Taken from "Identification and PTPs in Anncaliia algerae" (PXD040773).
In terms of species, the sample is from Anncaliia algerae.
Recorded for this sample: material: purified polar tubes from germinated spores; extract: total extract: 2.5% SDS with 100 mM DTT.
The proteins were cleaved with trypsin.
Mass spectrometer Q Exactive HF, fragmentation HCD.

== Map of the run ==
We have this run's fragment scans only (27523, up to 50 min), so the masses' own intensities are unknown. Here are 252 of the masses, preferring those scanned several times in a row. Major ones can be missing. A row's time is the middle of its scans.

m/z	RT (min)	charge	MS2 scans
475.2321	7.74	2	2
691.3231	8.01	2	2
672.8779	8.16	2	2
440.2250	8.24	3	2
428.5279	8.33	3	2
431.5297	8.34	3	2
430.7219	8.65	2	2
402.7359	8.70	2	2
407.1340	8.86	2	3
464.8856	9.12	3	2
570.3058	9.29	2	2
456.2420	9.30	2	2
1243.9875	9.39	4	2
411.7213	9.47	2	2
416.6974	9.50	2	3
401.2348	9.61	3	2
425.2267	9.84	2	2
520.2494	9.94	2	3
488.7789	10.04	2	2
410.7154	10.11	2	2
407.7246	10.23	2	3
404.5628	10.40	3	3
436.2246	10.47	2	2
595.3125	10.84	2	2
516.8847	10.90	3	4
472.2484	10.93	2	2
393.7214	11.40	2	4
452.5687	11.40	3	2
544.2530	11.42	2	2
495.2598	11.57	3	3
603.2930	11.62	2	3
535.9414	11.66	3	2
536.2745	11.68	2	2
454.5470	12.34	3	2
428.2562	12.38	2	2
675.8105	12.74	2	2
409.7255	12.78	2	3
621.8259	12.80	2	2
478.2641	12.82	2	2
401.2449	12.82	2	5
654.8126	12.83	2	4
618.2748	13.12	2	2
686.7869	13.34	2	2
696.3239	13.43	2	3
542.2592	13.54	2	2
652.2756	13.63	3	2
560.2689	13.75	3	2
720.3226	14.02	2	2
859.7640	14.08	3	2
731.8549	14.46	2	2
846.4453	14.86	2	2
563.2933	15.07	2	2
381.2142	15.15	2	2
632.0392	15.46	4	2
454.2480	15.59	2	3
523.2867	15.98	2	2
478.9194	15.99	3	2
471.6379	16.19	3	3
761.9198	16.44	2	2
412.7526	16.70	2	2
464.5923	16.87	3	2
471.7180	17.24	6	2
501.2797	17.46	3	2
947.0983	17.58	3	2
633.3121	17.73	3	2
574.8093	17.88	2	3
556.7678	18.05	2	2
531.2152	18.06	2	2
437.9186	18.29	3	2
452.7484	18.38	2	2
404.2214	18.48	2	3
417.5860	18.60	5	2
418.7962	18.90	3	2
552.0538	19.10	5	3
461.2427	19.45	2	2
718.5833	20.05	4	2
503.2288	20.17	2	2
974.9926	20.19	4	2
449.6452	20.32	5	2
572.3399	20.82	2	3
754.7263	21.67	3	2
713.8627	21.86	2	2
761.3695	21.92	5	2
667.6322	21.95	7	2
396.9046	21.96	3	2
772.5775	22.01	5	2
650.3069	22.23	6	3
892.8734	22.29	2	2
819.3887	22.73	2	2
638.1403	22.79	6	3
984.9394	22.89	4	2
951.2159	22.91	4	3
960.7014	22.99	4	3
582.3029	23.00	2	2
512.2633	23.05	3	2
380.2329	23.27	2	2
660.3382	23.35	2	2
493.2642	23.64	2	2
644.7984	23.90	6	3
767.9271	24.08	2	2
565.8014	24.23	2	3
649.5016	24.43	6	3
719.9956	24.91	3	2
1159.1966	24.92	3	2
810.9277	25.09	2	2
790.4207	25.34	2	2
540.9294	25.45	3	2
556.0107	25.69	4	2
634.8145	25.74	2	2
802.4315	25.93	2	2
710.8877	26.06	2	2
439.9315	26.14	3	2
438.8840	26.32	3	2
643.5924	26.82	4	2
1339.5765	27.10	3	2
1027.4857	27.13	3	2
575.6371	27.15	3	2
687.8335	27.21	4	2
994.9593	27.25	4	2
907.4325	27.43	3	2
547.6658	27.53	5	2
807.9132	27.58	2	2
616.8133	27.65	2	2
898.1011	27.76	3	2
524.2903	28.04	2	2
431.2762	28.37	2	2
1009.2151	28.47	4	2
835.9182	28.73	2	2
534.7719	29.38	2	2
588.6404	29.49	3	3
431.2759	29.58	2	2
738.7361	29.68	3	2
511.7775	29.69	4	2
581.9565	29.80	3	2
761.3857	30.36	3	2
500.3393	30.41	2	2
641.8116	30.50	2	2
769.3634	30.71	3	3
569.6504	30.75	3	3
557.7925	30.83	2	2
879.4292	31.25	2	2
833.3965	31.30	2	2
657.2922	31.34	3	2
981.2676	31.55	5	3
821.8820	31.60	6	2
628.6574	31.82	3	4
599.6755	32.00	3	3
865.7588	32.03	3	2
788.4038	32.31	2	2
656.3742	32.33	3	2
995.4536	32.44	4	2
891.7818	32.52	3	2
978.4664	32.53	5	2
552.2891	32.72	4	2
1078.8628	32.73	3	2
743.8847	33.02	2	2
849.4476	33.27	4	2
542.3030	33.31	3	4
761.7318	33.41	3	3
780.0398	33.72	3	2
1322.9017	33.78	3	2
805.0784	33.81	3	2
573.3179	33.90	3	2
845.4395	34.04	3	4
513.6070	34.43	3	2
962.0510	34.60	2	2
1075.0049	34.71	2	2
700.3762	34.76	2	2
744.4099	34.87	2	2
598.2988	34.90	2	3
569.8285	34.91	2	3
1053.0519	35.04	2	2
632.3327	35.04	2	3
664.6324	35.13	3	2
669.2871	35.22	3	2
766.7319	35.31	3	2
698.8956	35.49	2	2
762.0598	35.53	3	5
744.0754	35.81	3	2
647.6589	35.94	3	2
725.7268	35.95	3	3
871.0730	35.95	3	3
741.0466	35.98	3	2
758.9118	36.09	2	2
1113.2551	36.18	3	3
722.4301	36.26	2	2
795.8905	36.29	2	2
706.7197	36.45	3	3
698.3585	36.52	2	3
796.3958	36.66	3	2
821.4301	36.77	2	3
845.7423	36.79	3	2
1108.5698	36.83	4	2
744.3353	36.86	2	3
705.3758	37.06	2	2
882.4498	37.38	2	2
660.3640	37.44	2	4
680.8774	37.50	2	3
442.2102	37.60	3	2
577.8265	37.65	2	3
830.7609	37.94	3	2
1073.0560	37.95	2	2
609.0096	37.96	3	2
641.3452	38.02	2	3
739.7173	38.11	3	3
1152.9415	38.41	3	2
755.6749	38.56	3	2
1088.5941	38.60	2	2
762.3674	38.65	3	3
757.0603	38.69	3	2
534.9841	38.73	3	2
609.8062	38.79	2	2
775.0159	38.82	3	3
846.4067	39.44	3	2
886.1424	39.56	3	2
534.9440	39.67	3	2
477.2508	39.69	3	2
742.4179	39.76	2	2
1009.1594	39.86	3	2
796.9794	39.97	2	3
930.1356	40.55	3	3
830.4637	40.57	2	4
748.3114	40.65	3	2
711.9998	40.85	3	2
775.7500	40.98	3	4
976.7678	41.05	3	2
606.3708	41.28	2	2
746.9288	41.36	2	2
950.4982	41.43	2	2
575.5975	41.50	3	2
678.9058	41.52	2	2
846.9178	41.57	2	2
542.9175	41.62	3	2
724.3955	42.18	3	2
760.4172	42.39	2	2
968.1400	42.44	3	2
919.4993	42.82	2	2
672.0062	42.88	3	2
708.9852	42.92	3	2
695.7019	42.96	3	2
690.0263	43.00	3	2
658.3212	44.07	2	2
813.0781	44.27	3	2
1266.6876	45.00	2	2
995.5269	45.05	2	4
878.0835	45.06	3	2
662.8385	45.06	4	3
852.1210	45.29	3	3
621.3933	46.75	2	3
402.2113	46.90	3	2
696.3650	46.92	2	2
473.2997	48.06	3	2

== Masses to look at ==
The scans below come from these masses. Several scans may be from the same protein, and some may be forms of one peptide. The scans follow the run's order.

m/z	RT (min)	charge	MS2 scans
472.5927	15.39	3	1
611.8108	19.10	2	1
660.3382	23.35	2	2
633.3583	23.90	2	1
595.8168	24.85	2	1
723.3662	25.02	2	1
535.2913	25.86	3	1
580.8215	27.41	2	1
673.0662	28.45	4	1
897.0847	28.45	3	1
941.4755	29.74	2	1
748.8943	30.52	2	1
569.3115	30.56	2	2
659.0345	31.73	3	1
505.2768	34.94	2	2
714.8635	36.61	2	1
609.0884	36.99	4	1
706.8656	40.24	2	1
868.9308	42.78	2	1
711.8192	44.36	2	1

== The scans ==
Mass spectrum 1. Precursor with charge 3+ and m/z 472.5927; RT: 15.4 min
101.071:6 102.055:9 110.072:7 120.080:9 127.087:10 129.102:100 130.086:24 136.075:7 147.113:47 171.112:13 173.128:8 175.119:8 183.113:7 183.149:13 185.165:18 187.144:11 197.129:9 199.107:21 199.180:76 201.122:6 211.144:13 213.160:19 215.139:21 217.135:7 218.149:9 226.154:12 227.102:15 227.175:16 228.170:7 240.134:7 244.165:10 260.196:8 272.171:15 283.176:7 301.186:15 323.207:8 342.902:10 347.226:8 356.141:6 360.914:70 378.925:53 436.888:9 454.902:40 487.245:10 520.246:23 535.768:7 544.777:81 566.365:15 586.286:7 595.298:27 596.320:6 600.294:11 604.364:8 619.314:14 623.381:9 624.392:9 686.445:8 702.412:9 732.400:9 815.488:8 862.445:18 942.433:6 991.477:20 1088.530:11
Assigned peaks:
- y1 +K, 147.113
- y2 +L, 260.196
- y3 +S, 347.226
- y5 +KE, 604.364
- y7 +EE, 862.445
- y8 +E, 991.477
- y9 +P, 1088.530
- y9^2+, 544.777
- y10^2+ +T, 595.298
- b2 +II, 227.175
- y1-H2O, 129.102
- y1-NH3, 130.086
- y8-H2O^2+, 487.245
- y9-H2O^2+, 535.768
- y10-H2O^2+, 586.286
- a2, 199.180
- internal PEE, 356.141
- E immonium, 102.055
Interpretation: IITPEEEKESLK
Chance of being right: 99%
Runners-up: -
Source protein: acetate--CoA ligase (H312_00033, A0A059F595)

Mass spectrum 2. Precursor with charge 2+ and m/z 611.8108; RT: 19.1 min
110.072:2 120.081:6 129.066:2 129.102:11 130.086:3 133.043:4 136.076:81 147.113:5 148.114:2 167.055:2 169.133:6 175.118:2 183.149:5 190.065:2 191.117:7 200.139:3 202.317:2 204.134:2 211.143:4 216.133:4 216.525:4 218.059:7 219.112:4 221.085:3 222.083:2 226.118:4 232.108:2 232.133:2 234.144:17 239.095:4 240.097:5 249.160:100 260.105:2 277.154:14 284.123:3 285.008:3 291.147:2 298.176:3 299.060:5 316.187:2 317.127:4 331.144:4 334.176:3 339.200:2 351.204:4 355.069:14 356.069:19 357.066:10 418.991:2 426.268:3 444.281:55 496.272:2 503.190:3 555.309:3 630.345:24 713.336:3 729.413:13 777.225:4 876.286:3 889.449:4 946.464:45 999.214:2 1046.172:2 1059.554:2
Assigned peaks:
- y1 +K, 147.113
- y2 +S, 234.144
- y4 +PI, 444.281
- y6 +GE, 630.345
- y7 +V, 729.413
- y8 +C[+57.0215], 889.449
- y9 +G, 946.464
- y10 +I, 1059.554
- b2 +YI, 277.154
- b3 +G, 334.176
- y1-H2O, 129.102
- y1-NH3, 130.086
- y2-H2O, 216.133
- y4-H2O, 426.268
- y5-H2O, 555.309
- a2, 249.160
- internal PI-CO, 183.149
- internal GC[+57.0215]-CO, 190.065
- internal PI, 211.143
- internal GC[+57.0215], 218.059
- internal C[+57.0215]V, 260.105
- internal GEP, 284.123
- internal PIS, 298.176
- internal GC[+57.0215]V, 317.127
- internal IGC[+57.0215], 331.144
- C(cam) immonium, 133.043
- Y immonium, 136.076
Interpretation: YIGC[+57.0215]VGEPISK
Chance of being right: 99%
Runners-up: -
Source protein: acetate--CoA ligase (H312_00033, A0A059F595)

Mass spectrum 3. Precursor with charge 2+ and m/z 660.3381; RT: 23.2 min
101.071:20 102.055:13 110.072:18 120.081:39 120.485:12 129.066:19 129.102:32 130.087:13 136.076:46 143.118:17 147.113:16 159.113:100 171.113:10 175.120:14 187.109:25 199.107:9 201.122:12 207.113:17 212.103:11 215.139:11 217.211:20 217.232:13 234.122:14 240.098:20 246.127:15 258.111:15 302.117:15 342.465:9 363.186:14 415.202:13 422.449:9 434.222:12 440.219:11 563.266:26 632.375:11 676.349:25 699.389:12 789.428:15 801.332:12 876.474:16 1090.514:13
Assigned peaks:
- y1 +K, 147.113
- y3 +ES, 363.186
- y4 +A, 434.222
- y5 +E, 563.266
- y6 +L, 676.349
- y7 +I, 789.428
- y8 +S, 876.474
- b2 +SV, 187.109
- y1-H2O, 129.102
- y1-NH3, 130.087
- a2, 159.113
- Q immonium, 101.071
- E immonium, 102.055
Interpretation: SVEQSILEAESK
Chance of being right: 99%
Runners-up: -
Source protein: 26S proteasome regulatory subunit 6A (H312_01454, A0A059F237)

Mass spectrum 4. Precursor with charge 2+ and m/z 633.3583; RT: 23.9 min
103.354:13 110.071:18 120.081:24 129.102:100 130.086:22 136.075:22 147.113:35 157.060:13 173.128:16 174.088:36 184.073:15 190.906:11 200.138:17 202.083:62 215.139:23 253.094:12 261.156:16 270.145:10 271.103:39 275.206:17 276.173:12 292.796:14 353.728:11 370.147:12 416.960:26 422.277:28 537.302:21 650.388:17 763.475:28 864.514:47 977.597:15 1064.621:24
Assigned peaks:
- y1 +K, 147.113
- y2 +K, 275.206
- y3 +F, 422.277
- y4 +D, 537.302
- y5 +I, 650.388
- y6 +L, 763.475
- y7 +T, 864.514
- y8 +L, 977.597
- y9 +S, 1064.621
- b2 +NS, 202.083
- y1-H2O, 129.102
- y1-NH3, 130.086
- b2-H2O, 184.073
- b3-H2O, 271.103
- a2, 174.088
- internal LT, 215.139
- internal FK, 276.173
- F immonium, 120.081
Interpretation: NSSLTLIDFKK
Chance of being right: 99%
Runners-up: -
Source protein: acetate--CoA ligase (H312_00033, A0A059F595)

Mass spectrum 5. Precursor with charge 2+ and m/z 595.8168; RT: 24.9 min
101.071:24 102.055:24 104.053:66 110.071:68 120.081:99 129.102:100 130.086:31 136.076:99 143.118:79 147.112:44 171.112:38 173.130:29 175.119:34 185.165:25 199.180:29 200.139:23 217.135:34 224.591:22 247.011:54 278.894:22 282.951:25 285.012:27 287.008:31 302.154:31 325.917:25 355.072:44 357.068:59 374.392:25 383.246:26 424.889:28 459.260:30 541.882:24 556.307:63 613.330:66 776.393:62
Assigned peaks:
- y1 +K, 147.112
- y5, 459.260
- y6 +P, 556.307
- y7 +G, 613.330
- y8 +Y, 776.393
- b2 +GI, 171.112
- b3 +M, 302.154
- y1-H2O, 129.102
- y1-NH3, 130.086
- a2, 143.118
- M immonium, 104.053
- Y immonium, 136.076
Interpretation: GIMLYGPPGTGK
Chance of being right: 95%
Runners-up: -
Source protein: Vesicular-fusion protein SEC18 (H312_01155, A0A059F2H8)

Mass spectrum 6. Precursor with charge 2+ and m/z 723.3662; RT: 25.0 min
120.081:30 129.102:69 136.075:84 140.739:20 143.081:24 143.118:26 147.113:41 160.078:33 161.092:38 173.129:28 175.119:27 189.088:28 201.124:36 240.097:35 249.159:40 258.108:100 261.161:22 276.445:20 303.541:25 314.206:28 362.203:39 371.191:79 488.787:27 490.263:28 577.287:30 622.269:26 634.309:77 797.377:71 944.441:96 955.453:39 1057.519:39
Assigned peaks:
- y1 +K, 147.113
- y4 +GTG, 362.203
- y5 +Q, 490.263
- y6 +S, 577.287
- y7 +G, 634.309
- y8 +Y, 797.377
- y9 +F, 944.441
- y10 +L, 1057.519
- b2 +TS, 189.088
- y1-H2O, 129.102
- b3-H2O, 258.108
- b4-H2O, 371.191
- a2, 161.092
- internal SL-CO, 173.129
- internal SL, 201.124
- internal LF, 261.161
- internal SLL, 314.206
- F immonium, 120.081
- Y immonium, 136.075
Interpretation: TSSLLFYGSQGTGK
Chance of being right: 99%
Runners-up: -
Source protein: Vesicular-fusion protein SEC18 (H312_01155, A0A059F2H8)

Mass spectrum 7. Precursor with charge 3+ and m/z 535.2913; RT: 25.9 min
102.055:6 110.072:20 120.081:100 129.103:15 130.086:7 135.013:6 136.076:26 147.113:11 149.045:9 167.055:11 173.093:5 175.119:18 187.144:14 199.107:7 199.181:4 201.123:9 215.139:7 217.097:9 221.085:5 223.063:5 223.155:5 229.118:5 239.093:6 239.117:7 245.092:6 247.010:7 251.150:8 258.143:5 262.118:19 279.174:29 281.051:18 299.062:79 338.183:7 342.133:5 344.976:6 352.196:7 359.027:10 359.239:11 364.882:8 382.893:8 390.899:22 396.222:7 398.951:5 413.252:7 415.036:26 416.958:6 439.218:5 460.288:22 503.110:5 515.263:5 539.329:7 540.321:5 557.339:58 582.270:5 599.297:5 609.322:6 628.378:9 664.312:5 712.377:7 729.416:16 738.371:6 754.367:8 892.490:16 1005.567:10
Assigned peaks:
- y1 +R, 175.119
- y3 +AI, 359.239
- y4 +T, 460.288
- y5 +P, 557.339
- y5^2+, 279.174
- y6 +A, 628.378
- y8 +YT, 892.490
- y9 +L, 1005.567
- b2 +FN, 262.118
- b5 +VTH, 599.297
- b6 +L, 712.377
- y5-H2O, 539.329
- b2-NH3, 245.092
- b5-NH3, 582.270
- b9-H2O^2+, 515.263
- internal TA, 173.093
- internal PT, 199.107
- internal VT, 201.123
- internal HL-CO, 223.155
- internal HL, 251.150
- internal VTH, 338.183
- internal THL, 352.196
- H immonium, 110.072
- F immonium, 120.081
- Y immonium, 136.076
Interpretation: FNVTHLYTAPTAIR
Chance of being right: 99%
Runners-up: -
Source protein: acetate--CoA ligase (H312_00033, A0A059F595)

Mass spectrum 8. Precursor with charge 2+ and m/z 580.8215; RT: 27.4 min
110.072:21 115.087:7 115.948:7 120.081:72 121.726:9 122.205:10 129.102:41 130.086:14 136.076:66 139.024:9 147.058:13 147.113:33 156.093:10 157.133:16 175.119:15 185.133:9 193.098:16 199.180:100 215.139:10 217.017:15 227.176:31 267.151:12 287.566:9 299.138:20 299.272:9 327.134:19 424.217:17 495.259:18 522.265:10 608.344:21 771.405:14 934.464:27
Assigned peaks:
- y1 +K, 147.113
- y3 +NY, 424.217
- y4 +A, 495.259
- y5 +L, 608.344
- y6 +Y, 771.405
- y7 +Y, 934.464
- b2 +LI, 227.176
- y1-H2O, 129.102
- y1-NH3, 130.086
- a2, 199.180
- internal YY-CO, 299.138
- internal YY, 327.134
- Y immonium, 136.076
Interpretation: LIYYLANYK
Chance of being right: 99%
Runners-up: -
Source protein: Tetratricopeptide repeat protein (H312_02157, A0A059EZF8)

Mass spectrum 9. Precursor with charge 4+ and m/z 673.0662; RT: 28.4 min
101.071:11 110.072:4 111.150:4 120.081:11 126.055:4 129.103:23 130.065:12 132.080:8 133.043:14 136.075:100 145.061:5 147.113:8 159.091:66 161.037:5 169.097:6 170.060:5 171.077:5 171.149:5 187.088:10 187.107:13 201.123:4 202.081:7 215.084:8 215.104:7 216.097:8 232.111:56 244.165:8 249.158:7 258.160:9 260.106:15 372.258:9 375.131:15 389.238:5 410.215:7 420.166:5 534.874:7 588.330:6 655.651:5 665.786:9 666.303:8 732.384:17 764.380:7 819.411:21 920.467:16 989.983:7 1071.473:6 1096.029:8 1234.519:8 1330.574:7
Assigned peaks:
- y1 +K, 147.113
- y2 +P, 244.165
- y3 +K, 372.258
- y5 +TD, 588.330
- y7 +GS, 732.384
- y8 +S, 819.411
- y8^2+, 410.215
- y9 +T, 920.467
- b2 +C[+57.0215]V, 260.106
- b3 +D, 375.131
- b11, 1330.574
- b11^2+, 665.786
- y1-H2O, 129.103
- a1, 133.043
- a2, 232.111
- internal SG, 145.061
- internal VD-CO, 187.107
- internal VD, 215.104
- H immonium, 110.072
- F immonium, 120.081
- Y immonium, 136.075
Interpretation: C[+57.0215]VDVESENHLFYLYTSGSTDKPK
Chance of being right: 90%
Runners-up: -
Source protein: acetate--CoA ligase (H312_00033, A0A059F595)

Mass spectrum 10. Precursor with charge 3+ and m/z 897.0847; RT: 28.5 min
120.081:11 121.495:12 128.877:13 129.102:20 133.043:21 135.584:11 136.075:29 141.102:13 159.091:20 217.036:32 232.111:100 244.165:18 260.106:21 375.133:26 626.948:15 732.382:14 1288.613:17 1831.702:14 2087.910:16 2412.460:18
The same neutral mass as scan 9, at another charge and at about the same time. Shared peaks include scan 9's b2, b3, y2 and y7.
Assigned peaks:
- y2 +PK, 244.165
- y7, 732.382
- b2 +C[+57.0215]V, 260.106
- b3 +D, 375.133
- y1-H2O, 129.102
- a1, 133.043
- a2, 232.111
- F immonium, 120.081
- Y immonium, 136.075
Interpretation: C[+57.0215]VDVESENHLFYLYTSGSTDKPK
Chance of being right: 60%
Runners-up: -
Source protein: acetate--CoA ligase (H312_00033, A0A059F595), if the peptide is right

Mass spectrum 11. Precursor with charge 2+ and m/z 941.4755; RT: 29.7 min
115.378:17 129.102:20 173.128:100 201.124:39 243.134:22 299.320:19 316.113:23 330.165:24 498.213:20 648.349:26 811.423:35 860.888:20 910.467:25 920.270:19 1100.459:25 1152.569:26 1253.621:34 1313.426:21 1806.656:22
Assigned peaks:
- y6, 648.349
- y7 +Y, 811.423
- y8 +V, 910.467
- y10 +NQ, 1152.569
- y11 +T, 1253.621
- b2 +SI, 201.124
- b3 +E, 330.165
- y1-H2O, 129.102
- b5-H2O, 498.213
- a2, 173.128
- internal IE, 243.134
- internal EEG, 316.113
Interpretation: SIEEGLTNQVYLEASTK
Chance of being right: 90%
Runners-up: -
Source protein: Vesicular-fusion protein SEC18 (H312_01155, A0A059F2H8)

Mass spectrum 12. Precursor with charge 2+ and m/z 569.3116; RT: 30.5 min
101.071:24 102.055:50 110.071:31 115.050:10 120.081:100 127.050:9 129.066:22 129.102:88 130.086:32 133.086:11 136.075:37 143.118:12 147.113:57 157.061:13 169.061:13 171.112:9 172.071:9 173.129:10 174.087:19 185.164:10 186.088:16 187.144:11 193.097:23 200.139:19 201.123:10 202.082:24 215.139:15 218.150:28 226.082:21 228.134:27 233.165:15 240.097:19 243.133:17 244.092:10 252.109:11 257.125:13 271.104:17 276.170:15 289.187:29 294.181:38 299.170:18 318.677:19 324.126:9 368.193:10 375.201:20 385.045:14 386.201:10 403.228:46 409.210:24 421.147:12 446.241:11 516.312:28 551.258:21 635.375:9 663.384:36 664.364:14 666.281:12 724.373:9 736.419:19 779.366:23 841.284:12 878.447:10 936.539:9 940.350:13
Against scan 4, this peptide measures about 128.09 Da lighter. The peaks in common include that scan's b2 and y1. Moved by the same mass: scan 4's y3 to 294.181 (y2 here), y4 to 409.210 (y3 here), y6 to 635.375 (y5 here), y7 to 736.419 (y6 here), y9 to 936.539 (y8 here).
Assigned peaks:
- y1 +K, 147.113
- y2 +F, 294.181
- y3 +D, 409.210
- y5 +LI, 635.375
- y6 +T, 736.419
- y8 +SL, 936.539
- b2 +NS, 202.082
- y1-H2O, 129.102
- y1-NH3, 130.086
- y2-H2O, 276.170
- b3-H2O, 271.104
- a2, 174.087
- F immonium, 120.081
Interpretation: NSSLTLIDFK
Chance of being right: 99%
Runners-up: -
Source protein: acetate--CoA ligase (H312_00033, A0A059F595)

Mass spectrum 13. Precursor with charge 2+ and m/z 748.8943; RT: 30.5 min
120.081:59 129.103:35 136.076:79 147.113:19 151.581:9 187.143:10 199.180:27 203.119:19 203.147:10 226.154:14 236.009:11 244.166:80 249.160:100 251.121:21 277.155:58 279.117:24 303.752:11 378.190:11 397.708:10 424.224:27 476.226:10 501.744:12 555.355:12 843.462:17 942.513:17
Assigned peaks:
- y1 +K, 147.113
- y2 +P, 244.166
- y5 +PTI, 555.355
- y8 +NSS, 843.462
- b2 +YI, 277.155
- b3 +F, 424.224
- y1-H2O, 129.103
- y2-H2O, 226.154
- a2, 249.160
- internal FM-CO, 251.121
- internal FM, 279.117
- F immonium, 120.081
- Y immonium, 136.076
Interpretation: YIFMVNSSPTIPK
Chance of being right: 99%
Runners-up: -
Source protein: Vesicular-fusion protein SEC18 (H312_01155, A0A059F2H8)

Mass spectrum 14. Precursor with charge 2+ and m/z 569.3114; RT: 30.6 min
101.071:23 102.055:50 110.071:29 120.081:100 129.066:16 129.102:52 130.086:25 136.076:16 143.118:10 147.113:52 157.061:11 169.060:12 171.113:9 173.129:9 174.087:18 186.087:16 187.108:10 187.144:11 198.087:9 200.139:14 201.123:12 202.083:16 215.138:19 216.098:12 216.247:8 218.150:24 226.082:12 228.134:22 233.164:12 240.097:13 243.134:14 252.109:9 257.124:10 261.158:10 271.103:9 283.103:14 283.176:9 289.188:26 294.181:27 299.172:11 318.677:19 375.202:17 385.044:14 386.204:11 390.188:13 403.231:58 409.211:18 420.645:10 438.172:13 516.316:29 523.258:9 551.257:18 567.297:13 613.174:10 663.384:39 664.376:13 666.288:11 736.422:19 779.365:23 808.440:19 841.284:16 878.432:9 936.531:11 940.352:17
Same precursor as scan 12 and at about the same time. Shared peaks include that scan's b2, y1, y2, y3, y6 and y8.
Assigned peaks:
- y1 +K, 147.113
- y2 +F, 294.181
- y3 +D, 409.211
- y6 +TLI, 736.422
- y8 +SL, 936.531
- b2 +NS, 202.083
- y1-H2O, 129.102
- y1-NH3, 130.086
- b3-H2O, 271.103
- a2, 174.087
- F immonium, 120.081
Interpretation: NSSLTLIDFK
Chance of being right: 99%
Runners-up: -
Source protein: acetate--CoA ligase (H312_00033, A0A059F595)

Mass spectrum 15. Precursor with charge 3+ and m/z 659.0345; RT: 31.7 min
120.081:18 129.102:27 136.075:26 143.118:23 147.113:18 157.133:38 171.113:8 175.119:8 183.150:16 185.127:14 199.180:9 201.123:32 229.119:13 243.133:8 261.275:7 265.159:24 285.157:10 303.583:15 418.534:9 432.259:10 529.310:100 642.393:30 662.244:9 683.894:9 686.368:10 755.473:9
Assigned peaks:
- y1 +R, 175.119
- y4 +SGI, 432.259
- y5 +P, 529.310
- y5^2+, 265.159
- y6 +L, 642.393
- y7 +L, 755.473
- b2 +GI, 171.113
- b3 +N, 285.157
- a2, 143.118
- internal SI, 201.123
- Y immonium, 136.075
Interpretation: GINYSIKEDSLLLPSGIR
Chance of being right: 90%
Runners-up: -
Source protein: acetate--CoA ligase (H312_00033, A0A059F595)

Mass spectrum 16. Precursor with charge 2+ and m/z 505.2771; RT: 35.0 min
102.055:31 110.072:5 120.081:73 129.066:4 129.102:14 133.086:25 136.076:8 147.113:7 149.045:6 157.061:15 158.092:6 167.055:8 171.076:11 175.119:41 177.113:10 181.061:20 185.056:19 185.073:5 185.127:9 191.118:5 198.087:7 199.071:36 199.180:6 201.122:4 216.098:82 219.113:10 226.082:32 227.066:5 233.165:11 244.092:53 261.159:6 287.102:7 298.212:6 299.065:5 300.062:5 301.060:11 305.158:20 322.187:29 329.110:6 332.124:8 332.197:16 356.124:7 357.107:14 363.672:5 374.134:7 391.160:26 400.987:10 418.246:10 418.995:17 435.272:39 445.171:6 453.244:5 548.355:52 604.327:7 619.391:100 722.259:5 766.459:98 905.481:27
Assigned peaks:
- y1 +R, 175.119
- y2 +F, 322.187
- y3 +L, 435.272
- y4 +L, 548.355
- y5 +A, 619.391
- y6 +F, 766.459
- b2 +NE, 244.092
- b3 +F, 391.160
- y1-NH3, 158.092
- y2-NH3, 305.158
- y3-NH3, 418.246
- b2-H2O, 226.082
- b2-NH3, 227.066
- b3-NH3, 374.134
- b4-NH3, 445.171
- a2, 216.098
- internal AL, 185.127
- internal FA-CO, 191.118
- internal FA, 219.113
- internal LF-CO, 233.165
- internal LF, 261.159
- internal ALL, 298.212
- internal FAL, 332.197
- E immonium, 102.055
- F immonium, 120.081
Interpretation: NEFALLFR
Chance of being right: 99%
Runners-up: -
Source protein: Vesicular-fusion protein SEC18 (H312_01155, A0A059F2H8)

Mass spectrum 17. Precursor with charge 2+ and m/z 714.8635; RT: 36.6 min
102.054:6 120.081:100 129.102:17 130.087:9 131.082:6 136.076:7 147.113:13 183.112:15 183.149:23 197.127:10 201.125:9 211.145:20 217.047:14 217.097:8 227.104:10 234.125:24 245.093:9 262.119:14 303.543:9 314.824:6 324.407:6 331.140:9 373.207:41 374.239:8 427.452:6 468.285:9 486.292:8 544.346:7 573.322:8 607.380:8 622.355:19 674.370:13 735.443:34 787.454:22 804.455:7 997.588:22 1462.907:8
Assigned peaks:
- y1 +K, 147.113
- y4 +GGL, 374.239
- y6 +GI, 544.346
- b2 +NF, 262.119
- y1-H2O, 129.102
- y1-NH3, 130.087
- b2-NH3, 245.093
- b3-H2O, 331.140
- a2, 234.125
- E immonium, 102.054
- F immonium, 120.081
Interpretation: NFSFEM[+15.9949]LGIGGLK
Chance of being right: 90%
Runners-up: -
Source protein: Vesicular-fusion protein SEC18 (H312_01155, A0A059F2H8)

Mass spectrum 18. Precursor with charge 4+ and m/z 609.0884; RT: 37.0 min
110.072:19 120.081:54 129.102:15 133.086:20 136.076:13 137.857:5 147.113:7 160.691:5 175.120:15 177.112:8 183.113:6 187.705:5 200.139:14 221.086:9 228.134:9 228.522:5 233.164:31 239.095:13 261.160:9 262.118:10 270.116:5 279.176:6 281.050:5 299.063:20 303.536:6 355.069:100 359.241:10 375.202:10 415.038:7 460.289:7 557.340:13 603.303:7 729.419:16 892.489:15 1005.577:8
Compared with scan 7, the neutral mass is about 829.47 Da heavier. Shared peaks include that scan's y1, y3, y4, y5, y5^2+, y8 and y9.
Assigned peaks:
- y1 +R, 175.120
- y3 +AI, 359.241
- y4 +T, 460.289
- y5 +P, 557.340
- y5^2+, 279.176
- y7 +TA, 729.419
- y8 +Y, 892.489
- y9 +L, 1005.577
- b2 +LF, 261.160
- b3 +N, 375.202
- a2, 233.164
- internal NL-CO, 200.139
- internal NL, 228.134
- internal FN, 262.118
- H immonium, 110.072
- F immonium, 120.081
- Y immonium, 136.076
Interpretation: LFNLVDKFNVTHLYTAPTAIR
Chance of being right: 90%
Runners-up: -
Source protein: acetate--CoA ligase (H312_00033, A0A059F595)

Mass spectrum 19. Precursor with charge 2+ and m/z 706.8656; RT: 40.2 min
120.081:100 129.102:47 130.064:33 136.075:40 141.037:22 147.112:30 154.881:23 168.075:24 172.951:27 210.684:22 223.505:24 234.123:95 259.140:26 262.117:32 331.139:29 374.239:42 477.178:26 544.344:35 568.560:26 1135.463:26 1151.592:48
Against scan 17, the neutral mass is about 16.00 Da lighter. Shared peaks include scan 17's b2, y1, y4 and y6.
Assigned peaks:
- y1 +K, 147.112
- y4 +GGL, 374.239
- y6 +GI, 544.344
- y11, 1151.592
- b2 +NF, 262.117
- y1-H2O, 129.102
- b3-H2O, 331.139
- a2, 234.123
- F immonium, 120.081
Interpretation: NFSFEMLGIGGLK
Chance of being right: 90%
Runners-up: -
Source protein: Vesicular-fusion protein SEC18 (H312_01155, A0A059F2H8)

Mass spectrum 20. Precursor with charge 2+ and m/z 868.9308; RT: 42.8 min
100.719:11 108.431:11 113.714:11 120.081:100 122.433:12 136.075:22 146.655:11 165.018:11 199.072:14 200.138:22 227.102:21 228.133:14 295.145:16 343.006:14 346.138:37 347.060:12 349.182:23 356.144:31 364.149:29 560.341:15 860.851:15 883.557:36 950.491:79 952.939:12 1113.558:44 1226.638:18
Assigned peaks:
- y3 +SSR, 349.182
- y8, 950.491
- y9 +Y, 1113.558
- y10 +I, 1226.638
- b3 +ESF, 364.149
- b2-H2O, 199.072
- b3-H2O, 346.138
- internal FF, 295.145
- F immonium, 120.081
- Y immonium, 136.075
Interpretation: ESFFIYPIYLDSSR
Chance of being right: 90%
Runners-up: -
Source protein: SRP19 protein (H312_02015, A0A059F0C7)

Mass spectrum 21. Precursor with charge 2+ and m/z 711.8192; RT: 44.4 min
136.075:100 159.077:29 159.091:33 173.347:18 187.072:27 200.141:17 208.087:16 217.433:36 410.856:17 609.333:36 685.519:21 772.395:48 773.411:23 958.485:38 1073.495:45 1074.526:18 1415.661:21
Assigned peaks:
- y5, 609.333
- y6 +Y, 772.395
- y7 +W, 958.485
- y8 +D, 1073.495
- b2 +DA, 187.072
- a2, 159.077
- Y immonium, 136.075
- W immonium, 159.091
Interpretation: DAYDWYSSIFR
Chance of being right: 99%
Runners-up: -
Source protein: acetate--CoA ligase (H312_00033, A0A059F595)

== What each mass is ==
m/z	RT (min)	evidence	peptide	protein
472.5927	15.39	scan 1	IITPEEEKESLK	acetate--CoA ligase (A0A059F595)
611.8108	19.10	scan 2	YIGC[+57.0215]VGEPISK	acetate--CoA ligase (A0A059F595)
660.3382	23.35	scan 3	SVEQSILEAESK	26S proteasome regulatory subunit 6A (A0A059F237)
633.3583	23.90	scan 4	NSSLTLIDFKK	acetate--CoA ligase (A0A059F595)
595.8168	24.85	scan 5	GIMLYGPPGTGK	Vesicular-fusion protein SEC18 (A0A059F2H8)
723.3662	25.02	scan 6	TSSLLFYGSQGTGK	Vesicular-fusion protein SEC18 (A0A059F2H8)
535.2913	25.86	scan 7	FNVTHLYTAPTAIR	acetate--CoA ligase (A0A059F595)
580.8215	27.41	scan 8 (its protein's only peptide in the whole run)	LIYYLANYK	Tetratricopeptide repeat protein (A0A059EZF8) (rests on one peptide)
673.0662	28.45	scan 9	C[+57.0215]VDVESENHLFYLYTSGSTDKPK	acetate--CoA ligase (A0A059F595)
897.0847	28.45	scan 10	C[+57.0215]VDVESENHLFYLYTSGSTDKPK (uncertain)	acetate--CoA ligase (A0A059F595), if the peptide is right
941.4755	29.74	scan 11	SIEEGLTNQVYLEASTK	Vesicular-fusion protein SEC18 (A0A059F2H8)
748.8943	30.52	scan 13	YIFMVNSSPTIPK	Vesicular-fusion protein SEC18 (A0A059F2H8)
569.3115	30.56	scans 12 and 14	NSSLTLIDFK	acetate--CoA ligase (A0A059F595)
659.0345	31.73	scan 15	GINYSIKEDSLLLPSGIR	acetate--CoA ligase (A0A059F595)
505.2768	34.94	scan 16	NEFALLFR	Vesicular-fusion protein SEC18 (A0A059F2H8)
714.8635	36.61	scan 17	NFSFEM[+15.9949]LGIGGLK	Vesicular-fusion protein SEC18 (A0A059F2H8)
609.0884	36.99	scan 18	LFNLVDKFNVTHLYTAPTAIR	acetate--CoA ligase (A0A059F595)
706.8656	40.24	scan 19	NFSFEMLGIGGLK	Vesicular-fusion protein SEC18 (A0A059F2H8)
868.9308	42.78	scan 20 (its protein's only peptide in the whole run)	ESFFIYPIYLDSSR	SRP19 protein (A0A059F0C7) (rests on one peptide)
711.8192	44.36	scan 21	DAYDWYSSIFR	acetate--CoA ligase (A0A059F595)

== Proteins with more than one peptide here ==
- Scans 1, 2, 4, 7, 9, 12, 14, 15, 18 and 21: 9 peptides of acetate--CoA ligase (H312_00033, A0A059F595). These scans cover residues 122-132, 141-163, 233-253, 258-269, 277-298 and 360-377 of its 560 residues. Scan 10 may belong here too.
- Scans 5, 6, 11, 13, 16, 17 and 19: 6 peptides of Vesicular-fusion protein SEC18 (H312_01155, A0A059F2H8). These scans cover residues 10-26, 41-53, 183-203, 226-237 and 501-514 of its 674 residues.